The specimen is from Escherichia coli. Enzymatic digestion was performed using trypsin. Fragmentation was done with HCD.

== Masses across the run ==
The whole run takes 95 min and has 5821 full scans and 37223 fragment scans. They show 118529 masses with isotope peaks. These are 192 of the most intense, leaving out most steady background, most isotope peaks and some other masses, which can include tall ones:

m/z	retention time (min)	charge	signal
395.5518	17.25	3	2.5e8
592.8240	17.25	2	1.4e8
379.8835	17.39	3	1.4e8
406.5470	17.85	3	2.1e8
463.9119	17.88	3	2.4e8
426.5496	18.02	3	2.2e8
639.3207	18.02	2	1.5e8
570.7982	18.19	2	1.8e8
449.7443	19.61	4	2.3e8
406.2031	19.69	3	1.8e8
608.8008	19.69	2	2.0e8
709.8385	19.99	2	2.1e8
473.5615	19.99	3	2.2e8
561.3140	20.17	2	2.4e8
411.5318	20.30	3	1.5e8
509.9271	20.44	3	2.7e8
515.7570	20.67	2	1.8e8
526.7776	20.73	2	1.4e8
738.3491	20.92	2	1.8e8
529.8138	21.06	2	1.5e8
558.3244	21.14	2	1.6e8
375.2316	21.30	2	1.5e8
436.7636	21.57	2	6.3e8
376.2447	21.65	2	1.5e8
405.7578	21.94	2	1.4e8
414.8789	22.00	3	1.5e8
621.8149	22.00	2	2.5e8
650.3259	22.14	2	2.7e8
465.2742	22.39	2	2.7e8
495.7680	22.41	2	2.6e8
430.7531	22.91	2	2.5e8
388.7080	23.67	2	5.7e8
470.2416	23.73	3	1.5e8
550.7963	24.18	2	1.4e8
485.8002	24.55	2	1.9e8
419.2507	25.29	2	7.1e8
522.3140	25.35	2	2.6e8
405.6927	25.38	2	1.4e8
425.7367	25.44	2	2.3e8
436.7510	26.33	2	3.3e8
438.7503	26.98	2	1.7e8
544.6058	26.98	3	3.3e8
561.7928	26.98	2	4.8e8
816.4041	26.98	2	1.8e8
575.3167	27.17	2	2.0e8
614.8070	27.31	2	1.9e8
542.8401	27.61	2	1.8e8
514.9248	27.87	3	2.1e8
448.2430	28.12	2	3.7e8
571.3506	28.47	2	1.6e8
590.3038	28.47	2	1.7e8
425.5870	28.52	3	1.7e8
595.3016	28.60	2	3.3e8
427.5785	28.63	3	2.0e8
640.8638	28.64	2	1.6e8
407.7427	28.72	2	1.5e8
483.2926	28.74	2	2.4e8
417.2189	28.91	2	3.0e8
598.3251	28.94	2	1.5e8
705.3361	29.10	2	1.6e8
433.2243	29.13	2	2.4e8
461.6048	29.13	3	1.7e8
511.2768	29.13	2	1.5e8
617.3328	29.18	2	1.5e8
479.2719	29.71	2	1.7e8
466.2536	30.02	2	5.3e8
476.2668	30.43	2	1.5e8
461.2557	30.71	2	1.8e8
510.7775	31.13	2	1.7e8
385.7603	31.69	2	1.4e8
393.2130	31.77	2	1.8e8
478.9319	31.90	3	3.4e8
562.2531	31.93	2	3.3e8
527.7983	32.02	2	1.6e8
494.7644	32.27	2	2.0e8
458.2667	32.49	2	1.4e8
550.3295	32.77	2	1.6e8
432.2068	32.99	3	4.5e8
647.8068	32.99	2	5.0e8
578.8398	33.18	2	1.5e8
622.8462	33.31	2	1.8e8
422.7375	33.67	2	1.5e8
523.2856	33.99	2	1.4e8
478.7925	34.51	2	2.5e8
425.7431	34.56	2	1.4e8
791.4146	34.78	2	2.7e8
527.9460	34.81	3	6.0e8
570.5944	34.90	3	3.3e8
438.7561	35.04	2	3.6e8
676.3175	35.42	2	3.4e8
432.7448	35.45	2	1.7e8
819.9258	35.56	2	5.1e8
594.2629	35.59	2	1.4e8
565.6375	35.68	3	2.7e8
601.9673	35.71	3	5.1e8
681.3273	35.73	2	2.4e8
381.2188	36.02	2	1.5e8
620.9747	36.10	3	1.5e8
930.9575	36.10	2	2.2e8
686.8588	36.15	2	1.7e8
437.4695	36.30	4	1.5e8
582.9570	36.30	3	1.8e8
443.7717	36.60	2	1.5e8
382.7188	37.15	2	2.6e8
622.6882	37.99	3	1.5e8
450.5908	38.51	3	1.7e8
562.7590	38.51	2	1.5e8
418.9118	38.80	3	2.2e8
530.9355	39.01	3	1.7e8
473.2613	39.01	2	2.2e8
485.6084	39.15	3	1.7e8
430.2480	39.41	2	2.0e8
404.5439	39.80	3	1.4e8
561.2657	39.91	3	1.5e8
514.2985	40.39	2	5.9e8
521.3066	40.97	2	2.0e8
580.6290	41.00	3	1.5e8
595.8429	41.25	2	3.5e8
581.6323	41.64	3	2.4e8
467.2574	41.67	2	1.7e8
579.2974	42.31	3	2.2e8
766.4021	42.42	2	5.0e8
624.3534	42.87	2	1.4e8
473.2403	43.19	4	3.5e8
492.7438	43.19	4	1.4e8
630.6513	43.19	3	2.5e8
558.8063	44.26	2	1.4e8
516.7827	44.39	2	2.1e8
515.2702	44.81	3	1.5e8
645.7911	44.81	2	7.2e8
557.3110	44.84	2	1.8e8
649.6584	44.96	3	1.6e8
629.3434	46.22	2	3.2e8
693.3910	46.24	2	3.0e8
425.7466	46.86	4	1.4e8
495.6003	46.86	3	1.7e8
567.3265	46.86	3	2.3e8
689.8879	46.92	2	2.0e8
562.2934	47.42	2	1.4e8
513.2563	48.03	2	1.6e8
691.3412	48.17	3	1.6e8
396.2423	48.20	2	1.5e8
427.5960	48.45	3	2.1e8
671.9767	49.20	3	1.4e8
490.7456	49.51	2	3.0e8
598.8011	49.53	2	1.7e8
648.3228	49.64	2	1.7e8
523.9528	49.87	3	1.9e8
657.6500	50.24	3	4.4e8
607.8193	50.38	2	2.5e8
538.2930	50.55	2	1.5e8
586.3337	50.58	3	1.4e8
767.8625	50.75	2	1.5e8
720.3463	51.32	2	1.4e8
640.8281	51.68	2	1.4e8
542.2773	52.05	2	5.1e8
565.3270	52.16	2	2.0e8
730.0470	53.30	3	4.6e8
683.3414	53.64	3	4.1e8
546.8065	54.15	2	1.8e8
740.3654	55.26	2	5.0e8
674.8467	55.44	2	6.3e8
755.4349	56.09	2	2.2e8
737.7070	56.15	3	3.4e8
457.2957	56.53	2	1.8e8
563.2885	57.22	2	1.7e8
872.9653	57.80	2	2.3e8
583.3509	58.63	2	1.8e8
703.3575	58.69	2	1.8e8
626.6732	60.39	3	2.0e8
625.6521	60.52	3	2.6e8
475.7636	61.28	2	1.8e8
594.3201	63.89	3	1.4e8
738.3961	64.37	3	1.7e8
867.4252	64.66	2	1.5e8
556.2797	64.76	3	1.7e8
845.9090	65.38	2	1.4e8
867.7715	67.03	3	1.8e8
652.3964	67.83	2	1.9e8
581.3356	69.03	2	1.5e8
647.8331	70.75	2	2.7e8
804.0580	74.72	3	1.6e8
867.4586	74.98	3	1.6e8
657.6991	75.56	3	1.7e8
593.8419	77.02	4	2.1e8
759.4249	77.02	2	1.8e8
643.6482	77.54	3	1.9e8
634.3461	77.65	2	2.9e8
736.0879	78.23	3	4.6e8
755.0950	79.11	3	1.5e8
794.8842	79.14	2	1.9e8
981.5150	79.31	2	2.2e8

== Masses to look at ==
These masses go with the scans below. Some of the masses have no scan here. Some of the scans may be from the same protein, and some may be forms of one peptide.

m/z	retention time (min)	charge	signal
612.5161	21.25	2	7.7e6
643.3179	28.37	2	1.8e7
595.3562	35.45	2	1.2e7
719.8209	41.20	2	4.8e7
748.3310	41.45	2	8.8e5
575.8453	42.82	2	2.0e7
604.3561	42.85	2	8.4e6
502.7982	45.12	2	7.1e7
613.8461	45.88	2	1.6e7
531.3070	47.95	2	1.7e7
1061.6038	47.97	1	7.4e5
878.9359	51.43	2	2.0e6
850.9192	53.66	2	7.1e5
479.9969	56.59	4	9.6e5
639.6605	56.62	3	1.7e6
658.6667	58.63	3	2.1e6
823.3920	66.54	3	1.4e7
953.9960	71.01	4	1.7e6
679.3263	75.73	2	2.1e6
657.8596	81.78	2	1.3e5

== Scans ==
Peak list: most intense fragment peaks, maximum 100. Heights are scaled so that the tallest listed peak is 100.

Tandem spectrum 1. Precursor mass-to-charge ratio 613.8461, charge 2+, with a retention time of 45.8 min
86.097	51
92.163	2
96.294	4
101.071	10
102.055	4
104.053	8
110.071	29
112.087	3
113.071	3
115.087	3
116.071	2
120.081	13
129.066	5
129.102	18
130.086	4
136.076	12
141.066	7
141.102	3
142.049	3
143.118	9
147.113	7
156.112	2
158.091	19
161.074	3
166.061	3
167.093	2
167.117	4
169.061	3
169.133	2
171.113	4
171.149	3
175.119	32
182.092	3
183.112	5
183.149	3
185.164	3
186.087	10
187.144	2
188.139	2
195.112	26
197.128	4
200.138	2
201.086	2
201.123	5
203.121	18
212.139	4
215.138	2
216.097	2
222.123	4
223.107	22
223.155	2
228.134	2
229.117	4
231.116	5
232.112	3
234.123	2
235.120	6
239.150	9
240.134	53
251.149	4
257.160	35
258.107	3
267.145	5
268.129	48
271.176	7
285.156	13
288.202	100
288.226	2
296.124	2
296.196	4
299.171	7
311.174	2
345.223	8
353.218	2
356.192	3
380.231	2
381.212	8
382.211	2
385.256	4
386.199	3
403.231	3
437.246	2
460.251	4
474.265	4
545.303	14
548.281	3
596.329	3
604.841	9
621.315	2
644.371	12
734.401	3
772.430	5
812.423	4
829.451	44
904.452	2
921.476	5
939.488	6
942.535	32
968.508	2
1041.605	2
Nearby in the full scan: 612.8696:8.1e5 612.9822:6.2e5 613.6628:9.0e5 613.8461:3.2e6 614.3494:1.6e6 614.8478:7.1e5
Rank 1: [+57.0215]-QVIGQVAADLR
How sure: low, 55%
From: Large ribosomal subunit protein uL6 (rplF, P0AG57), if the peptide is right
What each peak is: 86.10: Imm-L/I, 101.07: Imm-Q, 112.09: Imm-R-NH3, 143.12: internal IG-CO, 158.09: a1, 171.11: internal IG, 175.12: y1, 186.09: b1, 200.14: internal QV-CO, 201.12: internal DL-CO, 228.13: internal QV, 229.12: internal DL, 257.16: a2, 258.11: internal AAD, 267.15: b2-H2O, 268.13: b2-NH3, 271.18: y2-NH3, 285.16: b2, 288.20: y2, 299.17: internal IGQ, 356.19: internal GQVA, 380.23: b3-H2O, 381.21: b3-NH3, 386.20: y3-NH3, 403.23: y3, 437.25: b4-H2O, 474.27: y4, 545.30: y5, 604.84: p-H2O++, 644.37: y6, 772.43: y7, 812.42: y8-NH3, 829.45: y8, 921.48: b9-H2O, 939.49: b9, 942.54: y9, 1041.61: y10

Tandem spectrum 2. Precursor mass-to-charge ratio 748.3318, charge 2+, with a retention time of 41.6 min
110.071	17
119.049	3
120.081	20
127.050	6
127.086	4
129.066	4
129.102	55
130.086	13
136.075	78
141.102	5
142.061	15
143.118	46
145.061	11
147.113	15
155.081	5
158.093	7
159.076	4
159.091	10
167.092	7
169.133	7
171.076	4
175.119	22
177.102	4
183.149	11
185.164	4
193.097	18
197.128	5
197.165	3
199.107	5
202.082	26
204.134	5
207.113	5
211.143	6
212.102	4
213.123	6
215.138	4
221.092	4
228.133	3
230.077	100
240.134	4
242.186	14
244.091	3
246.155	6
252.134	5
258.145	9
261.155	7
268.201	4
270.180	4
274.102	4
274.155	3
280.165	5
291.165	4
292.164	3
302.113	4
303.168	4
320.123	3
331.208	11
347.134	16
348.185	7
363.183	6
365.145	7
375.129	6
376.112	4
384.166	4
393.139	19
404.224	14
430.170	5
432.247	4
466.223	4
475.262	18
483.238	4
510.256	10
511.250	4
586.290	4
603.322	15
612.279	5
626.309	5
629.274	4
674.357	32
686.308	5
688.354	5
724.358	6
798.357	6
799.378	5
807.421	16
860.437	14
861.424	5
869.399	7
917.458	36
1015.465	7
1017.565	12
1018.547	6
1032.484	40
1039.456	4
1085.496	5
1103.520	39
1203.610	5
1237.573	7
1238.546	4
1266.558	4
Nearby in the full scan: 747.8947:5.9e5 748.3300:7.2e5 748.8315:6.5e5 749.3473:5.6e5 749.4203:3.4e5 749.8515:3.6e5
Rank 1: [+57.0215]-DGYADGWAQAGTAR
How sure: low, 55%
Not ruled out: D[+57.0215]GYADGWAQAGTAR (very low, 10%)
From: Large ribosomal subunit protein uL6 (rplF, P0AG57), if the peptide is right
What each peak is for the first candidate: 129.07: internal AG, 136.08: Imm-Y, 145.06: a1, 158.09: y1-NH3, 159.08: internal GT, 159.09: Imm-W, 175.12: y1, 193.10: internal GY-CO, 202.08: a2, 221.09: internal GY, 230.08: b2, 244.09: internal ADG, 246.16: y2, 365.15: a3, 375.13: b3-H2O, 393.14: b3, 404.22: y4, 430.17: internal ADGW, 475.26: y5, 586.29: y6-NH3, 603.32: y6, 674.36: y7, 860.44: y8, 917.46: y9, 1015.47: y10-NH3, 1032.48: y10, 1103.52: y11

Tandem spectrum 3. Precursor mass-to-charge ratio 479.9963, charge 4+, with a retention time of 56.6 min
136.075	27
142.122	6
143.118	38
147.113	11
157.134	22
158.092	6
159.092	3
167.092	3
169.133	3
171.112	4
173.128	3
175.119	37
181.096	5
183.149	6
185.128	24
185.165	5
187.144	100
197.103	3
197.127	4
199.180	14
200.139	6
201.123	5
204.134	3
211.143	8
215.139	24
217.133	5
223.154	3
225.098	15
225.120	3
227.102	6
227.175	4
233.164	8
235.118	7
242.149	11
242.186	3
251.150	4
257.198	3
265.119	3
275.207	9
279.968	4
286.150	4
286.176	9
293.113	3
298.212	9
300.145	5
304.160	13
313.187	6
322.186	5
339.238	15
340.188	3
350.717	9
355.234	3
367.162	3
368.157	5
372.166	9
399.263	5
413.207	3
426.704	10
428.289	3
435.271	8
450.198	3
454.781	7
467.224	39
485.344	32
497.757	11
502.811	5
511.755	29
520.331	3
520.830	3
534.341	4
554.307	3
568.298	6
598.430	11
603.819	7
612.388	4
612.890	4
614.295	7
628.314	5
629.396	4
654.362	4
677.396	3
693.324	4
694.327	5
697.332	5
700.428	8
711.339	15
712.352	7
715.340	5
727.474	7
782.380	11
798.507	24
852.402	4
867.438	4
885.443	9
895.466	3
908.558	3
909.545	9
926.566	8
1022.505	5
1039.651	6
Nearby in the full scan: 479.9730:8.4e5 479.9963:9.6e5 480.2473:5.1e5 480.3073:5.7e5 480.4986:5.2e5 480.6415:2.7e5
Rank 1: GISHFITEHIAPFYER
How sure: high, 99%
From: Protein SseB (sseB, P0AFZ1)
What each peak is: 136.08: Imm-Y, 143.12: a2, 158.09: y1-NH3, 171.11: b2, 175.12: y1, 286.15: y2-H2O, 304.16: y2, 322.19: internal HIA, 368.16: internal TEH, 372.17: internal SHF, 450.20: y3-NH3, 467.22: y3, 511.76: b9++, 568.30: b10++, 603.82: b11++, 614.30: y4, 694.33: y5-NH3, 711.34: y5, 782.38: y6, 867.44: b8-H2O, 885.44: b8, 895.47: y7, 1022.51: b9
Looks chimeric with: TLALLQAELPLKK [z=3] - 147.11: y1, 215.14: b2, 275.21: y2, 286.18: b3, 485.34: y4, 598.43: y5, 727.47: y6, 798.51: y7, 926.57: y8, 1039.65: y9

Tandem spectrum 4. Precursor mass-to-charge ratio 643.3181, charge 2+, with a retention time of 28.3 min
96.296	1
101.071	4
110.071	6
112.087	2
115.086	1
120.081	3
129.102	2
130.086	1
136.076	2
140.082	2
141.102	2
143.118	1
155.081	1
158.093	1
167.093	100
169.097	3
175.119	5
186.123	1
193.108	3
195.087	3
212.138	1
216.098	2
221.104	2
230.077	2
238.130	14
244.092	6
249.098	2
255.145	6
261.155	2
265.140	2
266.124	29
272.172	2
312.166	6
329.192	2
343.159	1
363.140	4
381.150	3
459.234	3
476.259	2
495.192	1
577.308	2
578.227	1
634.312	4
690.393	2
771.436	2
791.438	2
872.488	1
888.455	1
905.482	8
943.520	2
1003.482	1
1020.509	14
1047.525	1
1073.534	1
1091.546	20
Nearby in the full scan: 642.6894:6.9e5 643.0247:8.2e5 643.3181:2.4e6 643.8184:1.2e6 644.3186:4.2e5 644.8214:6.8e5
Rank 1: [+57.0215]-HADNTLTFGPR
How sure: low, 55%
Not ruled out: H[+57.0215]ADNTLTFGPR (very low, 35%)
From: Large ribosomal subunit protein uL6 (rplF, P0AG57)
What each peak is for the first candidate: 110.07: Imm-H, 112.09: Imm-R-NH3, 120.08: Imm-F, 155.08: internal GP, 158.09: y1-NH3, 167.09: a1, 175.12: y1, 195.09: b1, 216.10: internal NT, 230.08: internal DN, 238.13: a2, 255.15: y2-NH3, 266.12: b2, 272.17: y2, 312.17: y3-NH3, 329.19: y3, 363.14: b3-H2O, 381.15: b3, 459.23: y4-NH3, 476.26: y4, 495.19: b4, 577.31: y5, 578.23: b5-H2O, 634.31: p-H2O++, 690.39: y6, 791.44: y7, 888.46: y8-NH3, 905.48: y8, 1003.48: y9-NH3, 1020.51: y9, 1073.53: y10-H2O, 1091.55: y10

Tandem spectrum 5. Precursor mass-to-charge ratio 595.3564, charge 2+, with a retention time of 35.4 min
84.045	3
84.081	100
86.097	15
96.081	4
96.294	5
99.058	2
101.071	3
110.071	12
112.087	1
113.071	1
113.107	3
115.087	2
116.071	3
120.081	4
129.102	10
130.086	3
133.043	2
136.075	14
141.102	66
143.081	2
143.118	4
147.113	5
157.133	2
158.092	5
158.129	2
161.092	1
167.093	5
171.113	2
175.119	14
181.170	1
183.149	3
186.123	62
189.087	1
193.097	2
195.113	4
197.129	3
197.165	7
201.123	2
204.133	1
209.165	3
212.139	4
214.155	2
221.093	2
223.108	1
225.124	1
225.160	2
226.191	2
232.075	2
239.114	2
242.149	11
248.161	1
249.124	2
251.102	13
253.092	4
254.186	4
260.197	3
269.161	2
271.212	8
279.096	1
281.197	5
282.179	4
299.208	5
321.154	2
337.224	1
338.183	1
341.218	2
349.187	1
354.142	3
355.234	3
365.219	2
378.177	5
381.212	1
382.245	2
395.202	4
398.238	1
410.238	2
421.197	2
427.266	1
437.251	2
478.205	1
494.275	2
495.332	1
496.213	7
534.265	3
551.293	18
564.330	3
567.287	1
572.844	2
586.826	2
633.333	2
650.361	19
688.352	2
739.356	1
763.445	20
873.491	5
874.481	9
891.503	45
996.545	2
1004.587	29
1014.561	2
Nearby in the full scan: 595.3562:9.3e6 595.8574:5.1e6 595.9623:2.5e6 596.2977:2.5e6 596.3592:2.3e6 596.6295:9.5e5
Rank 1: [+57.0215]-KLQLVGVGYR
How sure: medium, 80%
Not ruled out: K[+57.0215]LQLVGVGYR (very low, 5%)
From: Large ribosomal subunit protein uL6 (rplF, P0AG57)
What each peak is for the first candidate: 84.05: Imm-Q-NH3, 84.08: Imm-K-NH3, 86.10: Imm-L/I, 101.07: Imm-Q, 112.09: Imm-R-NH3, 136.08: Imm-Y, 158.09: y1-NH3, 158.13: a1, 175.12: y1, 186.12: b1, 193.10: internal GY-CO, 214.16: internal LQ-CO, 221.09: internal GY, 242.15: internal LQ, 271.21: a2, 281.20: b2-H2O, 282.18: b2-NH3, 299.21: b2, 321.15: y2-NH3, 338.18: y2, 341.22: internal QLV, 355.23: internal LQL, 378.18: y3-NH3, 395.20: y3, 398.24: internal QLVG, 410.24: b3-NH3, 427.27: b3, 494.28: y4, 534.27: y5-NH3, 551.29: y5, 633.33: y6-NH3, 650.36: y6, 763.45: y7, 874.48: y8-NH3, 891.50: y8, 1004.59: y9

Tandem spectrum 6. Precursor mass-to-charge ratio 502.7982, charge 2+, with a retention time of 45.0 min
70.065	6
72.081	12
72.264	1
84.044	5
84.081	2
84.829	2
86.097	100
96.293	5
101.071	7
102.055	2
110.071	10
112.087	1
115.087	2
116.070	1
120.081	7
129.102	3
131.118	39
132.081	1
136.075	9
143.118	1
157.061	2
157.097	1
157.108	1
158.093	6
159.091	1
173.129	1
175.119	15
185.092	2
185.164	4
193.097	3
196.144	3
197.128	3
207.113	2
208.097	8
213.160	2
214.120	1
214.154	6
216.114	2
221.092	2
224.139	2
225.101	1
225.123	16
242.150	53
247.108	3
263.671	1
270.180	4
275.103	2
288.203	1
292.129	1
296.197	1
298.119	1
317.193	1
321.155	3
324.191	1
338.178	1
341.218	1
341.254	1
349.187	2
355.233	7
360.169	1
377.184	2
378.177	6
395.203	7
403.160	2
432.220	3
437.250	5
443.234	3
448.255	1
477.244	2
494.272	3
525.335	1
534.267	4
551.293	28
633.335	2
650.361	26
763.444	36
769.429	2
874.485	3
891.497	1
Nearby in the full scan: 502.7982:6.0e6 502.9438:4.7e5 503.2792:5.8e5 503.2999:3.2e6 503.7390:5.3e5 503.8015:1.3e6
Rank 1: LQLVGVGYR
How sure: high, 99%
From: Large ribosomal subunit protein uL6 (rplF, P0AG57)
What each peak is: 72.08: Imm-V, 84.04: Imm-Q-NH3, 86.10: Imm-L/I, 101.07: Imm-Q, 112.09: Imm-R-NH3, 129.10: internal VG-CO, 136.08: Imm-Y, 157.10: internal VG, 157.11: y1-H2O, 158.09: y1-NH3, 175.12: y1, 185.16: internal LV-CO, 193.10: internal GY-CO, 213.16: internal LV, 214.12: internal GVG, 214.15: a2, 221.09: internal GY, 224.14: b2-H2O, 225.12: b2-NH3, 242.15: b2, 270.18: internal LVG, 321.16: y2-NH3, 338.18: y2, 341.22: internal QLV, 355.23: b3, 377.18: internal GVGY, 378.18: y3-NH3, 395.20: y3, 477.24: y4-NH3, 494.27: y4, 534.27: y5-NH3, 551.29: y5, 633.34: y6-NH3, 650.36: y6, 763.44: y7, 874.49: y8-NH3, 891.50: y8

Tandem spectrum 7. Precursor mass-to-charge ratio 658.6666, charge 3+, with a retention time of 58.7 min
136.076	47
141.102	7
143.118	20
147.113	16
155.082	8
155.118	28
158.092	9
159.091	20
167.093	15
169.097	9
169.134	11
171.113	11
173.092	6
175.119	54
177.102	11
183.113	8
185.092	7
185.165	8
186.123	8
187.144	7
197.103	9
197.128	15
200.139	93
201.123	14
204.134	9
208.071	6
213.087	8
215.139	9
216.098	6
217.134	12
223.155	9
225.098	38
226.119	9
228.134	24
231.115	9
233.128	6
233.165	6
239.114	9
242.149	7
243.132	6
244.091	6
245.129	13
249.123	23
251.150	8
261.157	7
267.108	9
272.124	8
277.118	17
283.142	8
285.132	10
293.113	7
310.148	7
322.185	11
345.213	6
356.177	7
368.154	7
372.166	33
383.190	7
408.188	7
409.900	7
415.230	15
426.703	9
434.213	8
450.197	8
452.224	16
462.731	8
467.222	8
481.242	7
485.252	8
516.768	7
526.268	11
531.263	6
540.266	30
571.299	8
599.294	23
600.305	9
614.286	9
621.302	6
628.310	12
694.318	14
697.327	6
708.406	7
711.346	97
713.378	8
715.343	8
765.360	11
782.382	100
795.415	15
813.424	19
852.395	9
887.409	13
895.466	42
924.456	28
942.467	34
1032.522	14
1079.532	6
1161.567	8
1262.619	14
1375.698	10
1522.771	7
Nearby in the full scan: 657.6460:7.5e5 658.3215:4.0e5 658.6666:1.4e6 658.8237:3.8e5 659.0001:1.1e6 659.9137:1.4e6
Compared with scan 3, the neutral mass is about 57.02 Da heavier. Recurring here: scan 3's y1, y3, y4, y5, y6 and y7. Moved by the same mass, divided by the ion's charge: that scan's b2 to 228.13, b8 to 942.47, b9 to 1079.53, b9++ to 540.27.
Rank 1: [+57.0215]-GISHFITEHIAPFYER
How sure: medium, 70%
From: Protein SseB (sseB, P0AFZ1), if the peptide is right
What each peak is: 136.08: Imm-Y, 141.10: internal AP-CO, 158.09: y1-NH3, 169.10: internal AP, 175.12: y1, 183.11: internal IS-H2O, 187.14: internal IT-CO, 197.10: internal SH-CO, 197.13: internal IT-H2O, 200.14: a2, 201.12: internal IS, 215.14: internal IT, 217.13: internal PF-CO, 223.16: internal HI-CO, 225.10: internal SH, 228.13: b2, 239.11: internal EH-CO, 245.13: internal PF, 251.15: internal HI, 267.11: internal EH, 285.13: internal HF, 293.11: internal YE, 322.19: internal HIA, 356.18: y5++, 368.15: internal TEH, 372.17: internal SHF, 408.19: internal PFY, 434.21: b4-H2O, 450.20: y3-NH3, 452.22: b4, 462.73: b8-H2O++, 467.22: y3, 481.24: internal ITEH, 485.25: internal ISHF, 516.77: y8++, 531.26: b9-H2O++, 540.27: b9++, 571.30: a5, 599.29: b5, 614.29: y4, 694.32: y5-NH3, 711.35: y5, 765.36: y6-NH3, 782.38: y6, 795.42: b7-H2O, 813.42: b7, 895.47: y7, 924.46: b8-H2O, 942.47: b8, 1032.52: y8, 1079.53: b9, 1161.57: y9, 1262.62: y10, 1375.70: y11, 1522.77: y12

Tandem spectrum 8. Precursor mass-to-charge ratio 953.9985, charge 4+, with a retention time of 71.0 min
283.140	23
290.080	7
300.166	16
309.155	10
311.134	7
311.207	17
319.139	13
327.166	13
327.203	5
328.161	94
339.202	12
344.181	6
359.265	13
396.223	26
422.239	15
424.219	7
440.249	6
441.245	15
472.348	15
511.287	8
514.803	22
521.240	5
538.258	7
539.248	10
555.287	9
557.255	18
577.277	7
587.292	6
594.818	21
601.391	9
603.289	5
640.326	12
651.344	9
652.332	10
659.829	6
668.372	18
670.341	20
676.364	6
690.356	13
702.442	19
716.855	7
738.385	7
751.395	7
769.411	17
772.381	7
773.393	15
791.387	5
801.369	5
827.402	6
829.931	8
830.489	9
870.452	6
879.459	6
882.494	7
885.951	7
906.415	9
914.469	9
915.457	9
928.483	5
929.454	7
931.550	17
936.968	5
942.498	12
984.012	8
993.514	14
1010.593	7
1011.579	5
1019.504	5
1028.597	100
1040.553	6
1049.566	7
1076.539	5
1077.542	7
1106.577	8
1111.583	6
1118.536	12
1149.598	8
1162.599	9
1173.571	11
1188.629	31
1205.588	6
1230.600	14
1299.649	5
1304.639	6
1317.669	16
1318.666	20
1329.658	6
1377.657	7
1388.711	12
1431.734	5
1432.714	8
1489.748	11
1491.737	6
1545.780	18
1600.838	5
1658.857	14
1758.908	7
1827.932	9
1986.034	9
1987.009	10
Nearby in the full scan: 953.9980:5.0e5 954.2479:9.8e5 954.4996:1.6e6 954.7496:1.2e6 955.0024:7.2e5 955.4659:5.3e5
Rank 1: [+57.0215]-GNVINLSLGFSHPVDHQLPAGITAEC[+57.0215]PTQTEIVLK
How sure: medium, 65%
From: Large ribosomal subunit protein uL6 (rplF, P0AG57), if the peptide is right
What each peak is: 290.08: internal EC[+57.0215], 300.17: a3, 309.16: internal PTQ-H2O, 311.13: b3-NH3, 327.17: internal PTQ, 327.20: internal NVI, 328.16: b3, 339.20: internal QLP, 344.18: internal TEI, 359.27: y3, 424.22: b4-NH3, 440.25: internal PAGIT, 441.25: b4, 472.35: y4, 511.29: internal PAGITA, 514.80: y9++, 538.26: b5-NH3, 555.29: b5, 557.26: internal PTQTE, 594.82: y10++, 601.39: y5, 640.33: b12-NH3++, 651.34: b6-NH3, 668.37: b6, 670.34: internal PTQTEI, 690.36: internal PVDHQL, 702.44: y6, 738.39: b7-NH3, 830.49: y7, 914.47: y17++, 931.55: y8, 936.97: b17++, 993.51: b18++, 1010.59: y9-H2O, 1011.58: y9-NH3, 1028.60: y9, 1162.60: b22++, 1188.63: y10, 1299.65: y11-H2O, 1317.67: y11, 1318.67: y24-H2O++, 1388.71: y12, 1432.71: b27-H2O++, 1489.75: y13, 1827.93: y17, 1986.03: b18

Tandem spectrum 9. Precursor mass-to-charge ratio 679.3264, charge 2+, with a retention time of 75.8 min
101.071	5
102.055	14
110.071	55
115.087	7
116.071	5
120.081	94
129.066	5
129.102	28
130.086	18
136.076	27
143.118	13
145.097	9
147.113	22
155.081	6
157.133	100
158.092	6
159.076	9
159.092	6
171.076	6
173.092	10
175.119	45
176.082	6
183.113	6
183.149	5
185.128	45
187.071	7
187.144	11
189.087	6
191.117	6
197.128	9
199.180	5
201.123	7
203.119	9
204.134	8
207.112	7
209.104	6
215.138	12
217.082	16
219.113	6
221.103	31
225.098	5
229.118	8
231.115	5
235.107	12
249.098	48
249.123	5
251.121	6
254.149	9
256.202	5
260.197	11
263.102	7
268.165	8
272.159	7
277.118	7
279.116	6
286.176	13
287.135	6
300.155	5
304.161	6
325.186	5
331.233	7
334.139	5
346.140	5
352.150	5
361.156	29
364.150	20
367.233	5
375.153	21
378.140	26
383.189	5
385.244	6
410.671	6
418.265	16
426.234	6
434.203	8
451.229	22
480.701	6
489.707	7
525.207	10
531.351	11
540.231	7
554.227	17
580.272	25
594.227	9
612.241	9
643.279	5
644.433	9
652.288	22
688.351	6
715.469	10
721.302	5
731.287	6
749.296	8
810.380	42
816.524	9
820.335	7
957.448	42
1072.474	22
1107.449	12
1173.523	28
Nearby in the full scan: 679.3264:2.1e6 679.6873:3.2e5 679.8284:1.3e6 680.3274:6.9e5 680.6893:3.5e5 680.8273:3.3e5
Rank 1: ALTDFMVEFER
How sure: high, 99%
From: Phosphoserine aminotransferase (serC, Q8XEA7)
What each peak is: 102.06: Imm-E, 120.08: Imm-F, 157.13: a2, 158.09: y1-NH3, 175.12: y1, 185.13: b2, 268.17: b3-H2O, 286.18: b3, 287.14: y2-NH3, 304.16: y2, 346.14: internal TDF-H2O, 364.15: internal TDF, 383.19: b4-H2O, 434.20: y3-NH3, 451.23: y3, 580.27: y4, 810.38: y6, 957.45: y7, 1072.47: y8, 1173.52: y9

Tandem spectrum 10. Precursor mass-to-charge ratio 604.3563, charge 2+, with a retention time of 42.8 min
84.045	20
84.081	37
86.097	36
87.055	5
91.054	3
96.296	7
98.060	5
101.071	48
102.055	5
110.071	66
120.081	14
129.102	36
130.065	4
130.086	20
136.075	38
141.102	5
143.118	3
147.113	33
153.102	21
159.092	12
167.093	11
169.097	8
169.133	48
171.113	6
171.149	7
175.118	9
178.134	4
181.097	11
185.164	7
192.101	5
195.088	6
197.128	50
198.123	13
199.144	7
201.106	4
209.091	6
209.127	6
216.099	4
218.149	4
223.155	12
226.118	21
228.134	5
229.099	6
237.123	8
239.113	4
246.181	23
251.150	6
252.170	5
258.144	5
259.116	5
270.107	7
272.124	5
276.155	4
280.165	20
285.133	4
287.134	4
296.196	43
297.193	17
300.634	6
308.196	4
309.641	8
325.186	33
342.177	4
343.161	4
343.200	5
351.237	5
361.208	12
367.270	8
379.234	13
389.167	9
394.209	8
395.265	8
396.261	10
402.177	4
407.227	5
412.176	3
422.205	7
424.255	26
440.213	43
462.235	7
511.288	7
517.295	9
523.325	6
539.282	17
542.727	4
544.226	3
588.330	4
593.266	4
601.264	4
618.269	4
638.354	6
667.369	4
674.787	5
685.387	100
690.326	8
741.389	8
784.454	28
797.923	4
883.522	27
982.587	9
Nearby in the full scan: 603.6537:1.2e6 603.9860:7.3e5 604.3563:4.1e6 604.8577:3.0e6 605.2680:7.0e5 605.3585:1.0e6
Rank 1: [+57.0215]-APVVVPAGVDVK
How sure: medium, 65%
From: Large ribosomal subunit protein uL6 (rplF, P0AG57), if the peptide is right
What each peak is: 84.08: Imm-K-NH3, 101.07: a1, 129.10: y1-H2O, 130.09: y1-NH3, 147.11: y1, 198.12: a2, 226.12: b2, 228.13: internal AGV, 246.18: y2, 272.12: internal GVD, 296.20: internal PVV, 297.19: a3, 325.19: b3, 343.16: internal AGVD, 343.20: y7++, 361.21: y3, 395.27: internal PVVV, 396.26: a4, 424.26: b4, 440.21: internal PAGVD, 517.30: y5, 523.33: b5, 539.28: internal PAGVDV, 588.33: y6, 685.39: y7, 784.45: y8, 883.52: y9, 982.59: y10

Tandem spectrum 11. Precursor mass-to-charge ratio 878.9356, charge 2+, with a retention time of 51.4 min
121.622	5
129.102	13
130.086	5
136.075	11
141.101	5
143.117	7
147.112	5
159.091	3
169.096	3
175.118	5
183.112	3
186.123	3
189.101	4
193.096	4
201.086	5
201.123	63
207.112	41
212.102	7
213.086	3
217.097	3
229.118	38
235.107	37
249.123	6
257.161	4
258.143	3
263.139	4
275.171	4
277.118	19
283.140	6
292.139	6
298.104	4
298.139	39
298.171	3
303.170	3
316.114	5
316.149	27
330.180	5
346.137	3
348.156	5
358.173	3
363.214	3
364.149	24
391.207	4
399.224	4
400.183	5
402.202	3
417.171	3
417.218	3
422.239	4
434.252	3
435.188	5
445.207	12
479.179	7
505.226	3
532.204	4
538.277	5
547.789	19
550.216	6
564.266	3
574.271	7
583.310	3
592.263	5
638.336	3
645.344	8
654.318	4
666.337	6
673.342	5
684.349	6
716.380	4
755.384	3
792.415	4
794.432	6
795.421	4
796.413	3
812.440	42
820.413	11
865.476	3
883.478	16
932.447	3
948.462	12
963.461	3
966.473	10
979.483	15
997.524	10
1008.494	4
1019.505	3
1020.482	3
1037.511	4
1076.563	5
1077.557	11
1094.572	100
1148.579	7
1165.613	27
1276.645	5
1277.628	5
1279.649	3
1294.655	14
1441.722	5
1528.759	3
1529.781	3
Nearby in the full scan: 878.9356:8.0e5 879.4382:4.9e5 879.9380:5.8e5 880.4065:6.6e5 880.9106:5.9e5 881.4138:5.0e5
Rank 1: DISFEAPNAPH[+57.0215]VFQK
How sure: medium, 70%
From: Protein-export protein SecB (secB, P0AG88), if the peptide is right
What each peak is: 129.10: y1-H2O, 130.09: y1-NH3, 141.10: internal AP-CO, 147.11: y1, 169.10: internal AP, 201.09: internal EA, 201.12: a2, 207.11: internal SF-CO, 212.10: internal PN, 217.10: internal SF-H2O, 229.12: b2, 235.11: internal SF, 249.12: internal FE-CO, 257.16: y2-H2O, 258.14: y2-NH3, 275.17: y2, 277.12: internal FE, 283.14: internal APN, 292.14: internal PH[+57.0215], 298.14: b3-H2O, 316.15: b3, 346.14: internal SFE-H2O, 348.16: internal FEA, 364.15: internal SFE, 391.21: internal PH[+57.0215]V, 422.24: y3, 435.19: internal SFEA, 445.21: b4-H2O, 538.28: internal PH[+57.0215]VF, 547.79: y9++, 564.27: a5, 574.27: internal PNAPH[+57.0215], 583.31: y10++, 592.26: b5, 666.34: internal PH[+57.0215]VFQ, 673.34: internal PNAPH[+57.0215]V, 795.42: y6-NH3, 812.44: y6, 883.48: y7, 997.52: y8, 1077.56: y9-NH3, 1094.57: y9, 1148.58: y10-NH3, 1165.61: y10, 1276.65: y11-H2O, 1277.63: y11-NH3, 1294.66: y11, 1441.72: y12, 1528.76: y13

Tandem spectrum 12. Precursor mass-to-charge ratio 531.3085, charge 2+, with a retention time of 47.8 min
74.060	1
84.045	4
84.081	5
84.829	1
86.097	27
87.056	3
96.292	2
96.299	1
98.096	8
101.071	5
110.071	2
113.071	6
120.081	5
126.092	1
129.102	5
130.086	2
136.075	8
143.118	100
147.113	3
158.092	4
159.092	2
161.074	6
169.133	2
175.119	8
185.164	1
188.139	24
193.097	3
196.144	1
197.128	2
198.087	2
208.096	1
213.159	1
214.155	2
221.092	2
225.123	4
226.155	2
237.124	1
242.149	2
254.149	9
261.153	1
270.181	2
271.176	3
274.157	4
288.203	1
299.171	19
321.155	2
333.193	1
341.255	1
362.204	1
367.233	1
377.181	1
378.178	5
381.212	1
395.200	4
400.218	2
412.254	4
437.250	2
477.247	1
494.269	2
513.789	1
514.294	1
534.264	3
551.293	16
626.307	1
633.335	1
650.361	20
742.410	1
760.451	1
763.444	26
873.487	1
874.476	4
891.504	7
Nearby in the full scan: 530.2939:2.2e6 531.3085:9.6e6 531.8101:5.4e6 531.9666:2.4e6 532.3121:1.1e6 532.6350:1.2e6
Against scan 6, this peptide measures about 57.02 Da heavier. The peaks in common include scan 6's y1, y3, y4, y5, y6, y7 and y8. Shifted by that mass: scan 6's b2 to 299.17, b3 to 412.25.
Rank 1: [+57.0215]-LQLVGVGYR
How sure: fairly high, 90%
From: Large ribosomal subunit protein uL6 (rplF, P0AG57)
What each peak is: 84.05: Imm-Q-NH3, 86.10: Imm-L/I, 101.07: Imm-Q, 136.08: Imm-Y, 143.12: a1, 158.09: y1-NH3, 175.12: y1, 185.16: internal LV-CO, 193.10: internal GY-CO, 213.16: internal LV, 214.16: internal QL-CO, 221.09: internal GY, 242.15: internal QL, 270.18: internal LVG, 271.18: a2, 299.17: b2, 321.16: y2-NH3, 377.18: internal GVGY, 378.18: y3-NH3, 395.20: y3, 412.25: b3, 477.25: y4-NH3, 494.27: y4, 534.26: y5-NH3, 551.29: y5, 633.34: y6-NH3, 650.36: y6, 763.44: y7, 874.48: y8-NH3, 891.50: y8

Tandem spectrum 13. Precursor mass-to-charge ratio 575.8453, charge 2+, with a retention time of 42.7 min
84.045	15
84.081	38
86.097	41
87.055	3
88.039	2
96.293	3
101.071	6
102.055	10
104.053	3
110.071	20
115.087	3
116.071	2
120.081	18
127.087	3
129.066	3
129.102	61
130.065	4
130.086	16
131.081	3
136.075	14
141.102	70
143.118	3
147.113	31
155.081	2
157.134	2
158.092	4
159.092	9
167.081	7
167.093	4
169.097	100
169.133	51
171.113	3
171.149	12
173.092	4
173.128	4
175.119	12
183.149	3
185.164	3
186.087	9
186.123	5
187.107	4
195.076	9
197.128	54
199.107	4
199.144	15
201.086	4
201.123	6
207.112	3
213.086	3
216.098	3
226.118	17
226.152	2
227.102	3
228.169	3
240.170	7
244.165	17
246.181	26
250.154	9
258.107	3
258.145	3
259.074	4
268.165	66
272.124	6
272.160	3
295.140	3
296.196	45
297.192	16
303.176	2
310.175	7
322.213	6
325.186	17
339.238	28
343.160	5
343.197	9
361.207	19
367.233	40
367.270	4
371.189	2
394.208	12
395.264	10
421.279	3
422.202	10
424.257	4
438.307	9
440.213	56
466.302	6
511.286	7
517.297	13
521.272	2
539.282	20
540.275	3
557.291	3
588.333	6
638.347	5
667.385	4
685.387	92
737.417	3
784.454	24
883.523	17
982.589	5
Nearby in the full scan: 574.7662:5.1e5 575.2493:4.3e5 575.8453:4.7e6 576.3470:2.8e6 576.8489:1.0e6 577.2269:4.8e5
Rank 1: APVVVPAGVDVK
How sure: high, 99%
From: Large ribosomal subunit protein uL6 (rplF, P0AG57)
What each peak is: 84.08: Imm-K-NH3, 88.04: Imm-D, 101.07: internal AG-CO, 129.07: internal AG, 129.10: y1-H2O, 130.09: y1-NH3, 141.10: a2, 147.11: y1, 169.10: b2, 169.13: internal PV-CO, 171.15: internal VV-CO, 197.13: internal PV, 199.14: internal VV, 226.12: internal PAG, 228.17: y2-H2O, 240.17: a3, 246.18: y2, 250.15: b3-H2O, 268.17: b3, 272.12: internal GVD, 296.20: internal PVV, 325.19: internal VPAG, 339.24: a4, 343.16: internal AGVD, 343.20: y7++, 361.21: y3, 367.23: b4, 371.19: internal GVDV, 395.26: internal PVVV, 438.31: a5, 440.21: internal PAGVD, 466.30: b5, 517.30: y5, 539.28: internal PAGVDV, 588.33: y6, 685.39: y7, 784.45: y8, 883.52: y9, 982.59: y10

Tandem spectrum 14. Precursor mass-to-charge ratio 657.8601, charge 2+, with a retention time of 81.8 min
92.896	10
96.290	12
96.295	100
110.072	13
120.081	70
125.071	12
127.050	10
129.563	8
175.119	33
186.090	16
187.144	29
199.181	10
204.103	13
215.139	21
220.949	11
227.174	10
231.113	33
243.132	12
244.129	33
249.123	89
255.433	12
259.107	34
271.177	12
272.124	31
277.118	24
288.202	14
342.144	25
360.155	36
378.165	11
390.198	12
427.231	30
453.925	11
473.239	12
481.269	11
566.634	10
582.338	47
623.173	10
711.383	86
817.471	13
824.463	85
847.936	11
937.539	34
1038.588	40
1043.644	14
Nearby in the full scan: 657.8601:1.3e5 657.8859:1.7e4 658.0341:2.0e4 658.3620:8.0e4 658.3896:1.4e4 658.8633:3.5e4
Rank 1: EFTLLEFFLR
How sure: high, 99%
From: Transcriptional regulatory protein CusR (cusR, P0AD00)
What each peak is: 120.08: Imm-F, 175.12: y1, 187.14: internal TL-CO, 199.18: internal LL-CO, 215.14: internal TL, 227.17: internal LL, 243.13: internal LE, 249.12: a2, 259.11: b2-H2O, 271.18: y2-NH3, 277.12: b2, 288.20: y2, 360.16: b3-H2O, 378.17: b3, 390.20: internal LEF, 473.24: b4-H2O, 582.34: y4, 711.38: y5, 824.46: y6, 937.54: y7, 1038.59: y8

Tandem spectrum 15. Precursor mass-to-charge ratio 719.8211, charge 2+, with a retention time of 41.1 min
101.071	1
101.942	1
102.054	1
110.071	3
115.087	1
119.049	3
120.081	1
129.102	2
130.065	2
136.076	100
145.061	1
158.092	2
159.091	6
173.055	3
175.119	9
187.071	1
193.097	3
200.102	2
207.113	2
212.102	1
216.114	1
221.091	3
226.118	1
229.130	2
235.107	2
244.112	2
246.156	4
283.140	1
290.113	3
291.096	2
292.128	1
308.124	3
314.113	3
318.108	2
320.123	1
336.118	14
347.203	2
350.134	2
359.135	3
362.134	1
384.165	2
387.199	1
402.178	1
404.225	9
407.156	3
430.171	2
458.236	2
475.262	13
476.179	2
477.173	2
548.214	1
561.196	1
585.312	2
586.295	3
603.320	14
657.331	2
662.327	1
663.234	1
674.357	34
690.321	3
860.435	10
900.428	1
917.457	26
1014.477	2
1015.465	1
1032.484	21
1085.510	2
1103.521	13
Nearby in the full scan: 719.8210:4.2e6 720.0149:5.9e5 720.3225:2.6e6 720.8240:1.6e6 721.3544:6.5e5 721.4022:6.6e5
Rank 1: DGYADGWAQAGTAR
How sure: high, 99%
From: Large ribosomal subunit protein uL6 (rplF, P0AG57)
What each peak is: 101.07: Imm-Q, 136.08: Imm-Y, 145.06: a2, 158.09: y1-NH3, 159.09: Imm-W, 173.06: b2, 175.12: y1, 187.07: internal AD, 193.10: internal GY-CO, 200.10: internal AQ, 207.11: internal YA-CO, 221.09: internal GY, 229.13: y2-NH3, 235.11: internal YA, 246.16: y2, 292.13: internal GYA, 308.12: a3, 318.11: b3-H2O, 336.12: b3, 347.20: y3, 350.13: internal YAD, 359.14: internal DGW, 387.20: y4-NH3, 404.23: y4, 407.16: b4, 430.17: internal ADGW, 458.24: y5-NH3, 475.26: y5, 561.20: b6-H2O, 585.31: y6-H2O, 586.30: y6-NH3, 603.32: y6, 657.33: y7-NH3, 674.36: y7, 860.44: y8, 900.43: y9-NH3, 917.46: y9, 1014.48: y10-H2O, 1015.47: y10-NH3, 1032.48: y10, 1085.51: y11-H2O, 1103.52: y11

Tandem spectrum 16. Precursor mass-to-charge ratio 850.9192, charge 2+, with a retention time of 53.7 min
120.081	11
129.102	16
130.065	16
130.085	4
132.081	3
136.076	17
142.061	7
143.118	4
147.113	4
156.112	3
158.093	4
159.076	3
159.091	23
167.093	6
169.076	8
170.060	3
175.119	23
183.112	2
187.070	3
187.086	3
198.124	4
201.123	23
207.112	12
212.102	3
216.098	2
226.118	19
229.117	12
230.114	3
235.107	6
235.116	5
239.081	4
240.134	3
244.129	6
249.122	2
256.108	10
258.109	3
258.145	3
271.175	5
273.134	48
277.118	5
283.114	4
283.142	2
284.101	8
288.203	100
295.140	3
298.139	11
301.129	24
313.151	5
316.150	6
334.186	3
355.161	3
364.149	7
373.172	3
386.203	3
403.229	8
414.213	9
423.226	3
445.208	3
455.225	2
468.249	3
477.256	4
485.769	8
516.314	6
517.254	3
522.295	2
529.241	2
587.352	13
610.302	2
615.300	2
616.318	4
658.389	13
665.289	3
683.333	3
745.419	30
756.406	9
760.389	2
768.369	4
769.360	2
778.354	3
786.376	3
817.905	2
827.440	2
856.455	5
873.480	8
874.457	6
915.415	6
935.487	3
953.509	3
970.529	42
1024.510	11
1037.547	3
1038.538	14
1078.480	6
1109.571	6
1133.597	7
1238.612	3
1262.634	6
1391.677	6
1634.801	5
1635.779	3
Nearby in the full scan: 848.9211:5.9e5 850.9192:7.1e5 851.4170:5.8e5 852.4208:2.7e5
Rank 1: DISFEAPNAPHVFQ[+0.9840]K
How sure: fairly high, 90%
From: Protein-export protein SecB (secB, P0AG88)
What each peak is: 120.08: Imm-F, 129.10: y1-H2O, 130.09: y1-NH3, 147.11: y1, 201.12: a2, 229.12: b2, 258.15: y2-H2O, 298.14: b3-H2O, 316.15: b3, 423.23: y3, 445.21: b4-H2O, 522.30: y4, 756.41: y6, 769.36: b14-NH3++, 827.44: y7, 1038.54: y9, 1109.57: y10, 1238.61: y11

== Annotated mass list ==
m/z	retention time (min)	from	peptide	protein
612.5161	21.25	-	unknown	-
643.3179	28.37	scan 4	[+57.0215]-HADNTLTFGPR (site uncertain)	rplF
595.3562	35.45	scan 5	[+57.0215]-KLQLVGVGYR (site uncertain)	rplF
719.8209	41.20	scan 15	DGYADGWAQAGTAR	rplF
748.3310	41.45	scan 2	[+57.0215]-DGYADGWAQAGTAR (uncertain)	rplF, if the peptide is right
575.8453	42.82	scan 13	APVVVPAGVDVK	rplF
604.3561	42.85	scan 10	[+57.0215]-APVVVPAGVDVK (uncertain)	rplF, if the peptide is right
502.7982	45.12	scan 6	LQLVGVGYR	rplF
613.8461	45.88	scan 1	[+57.0215]-QVIGQVAADLR (uncertain)	rplF, if the peptide is right
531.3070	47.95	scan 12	[+57.0215]-LQLVGVGYR	rplF
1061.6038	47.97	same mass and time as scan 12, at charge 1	[+57.0215]-LQLVGVGYR	rplF
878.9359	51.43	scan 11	DISFEAPNAPH[+57.0215]VFQK (uncertain)	secB, if the peptide is right
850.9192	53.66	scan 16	DISFEAPNAPHVFQ[+0.9840]K	secB
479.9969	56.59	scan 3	GISHFITEHIAPFYER	sseB
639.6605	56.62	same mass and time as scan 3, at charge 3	GISHFITEHIAPFYER	sseB
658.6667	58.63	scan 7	[+57.0215]-GISHFITEHIAPFYER (uncertain)	sseB, if the peptide is right
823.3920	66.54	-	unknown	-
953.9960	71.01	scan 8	[+57.0215]-GNVINLSLGFSHPVDHQLPAGITAEC[+57.0215]PTQTEIVLK (uncertain)	rplF, if the peptide is right
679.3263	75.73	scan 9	ALTDFMVEFER	serC
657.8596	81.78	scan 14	EFTLLEFFLR	cusR

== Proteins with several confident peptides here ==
- Scans 4, 5, 6, 12, 13 and 15: 5 peptides of Large ribosomal subunit protein uL6 (rplF, P0AG57). These scans cover residues 7-18, 45-69 and 86-95 of its 177 residues. Scans 1, 2, 8 and 10 may belong here too.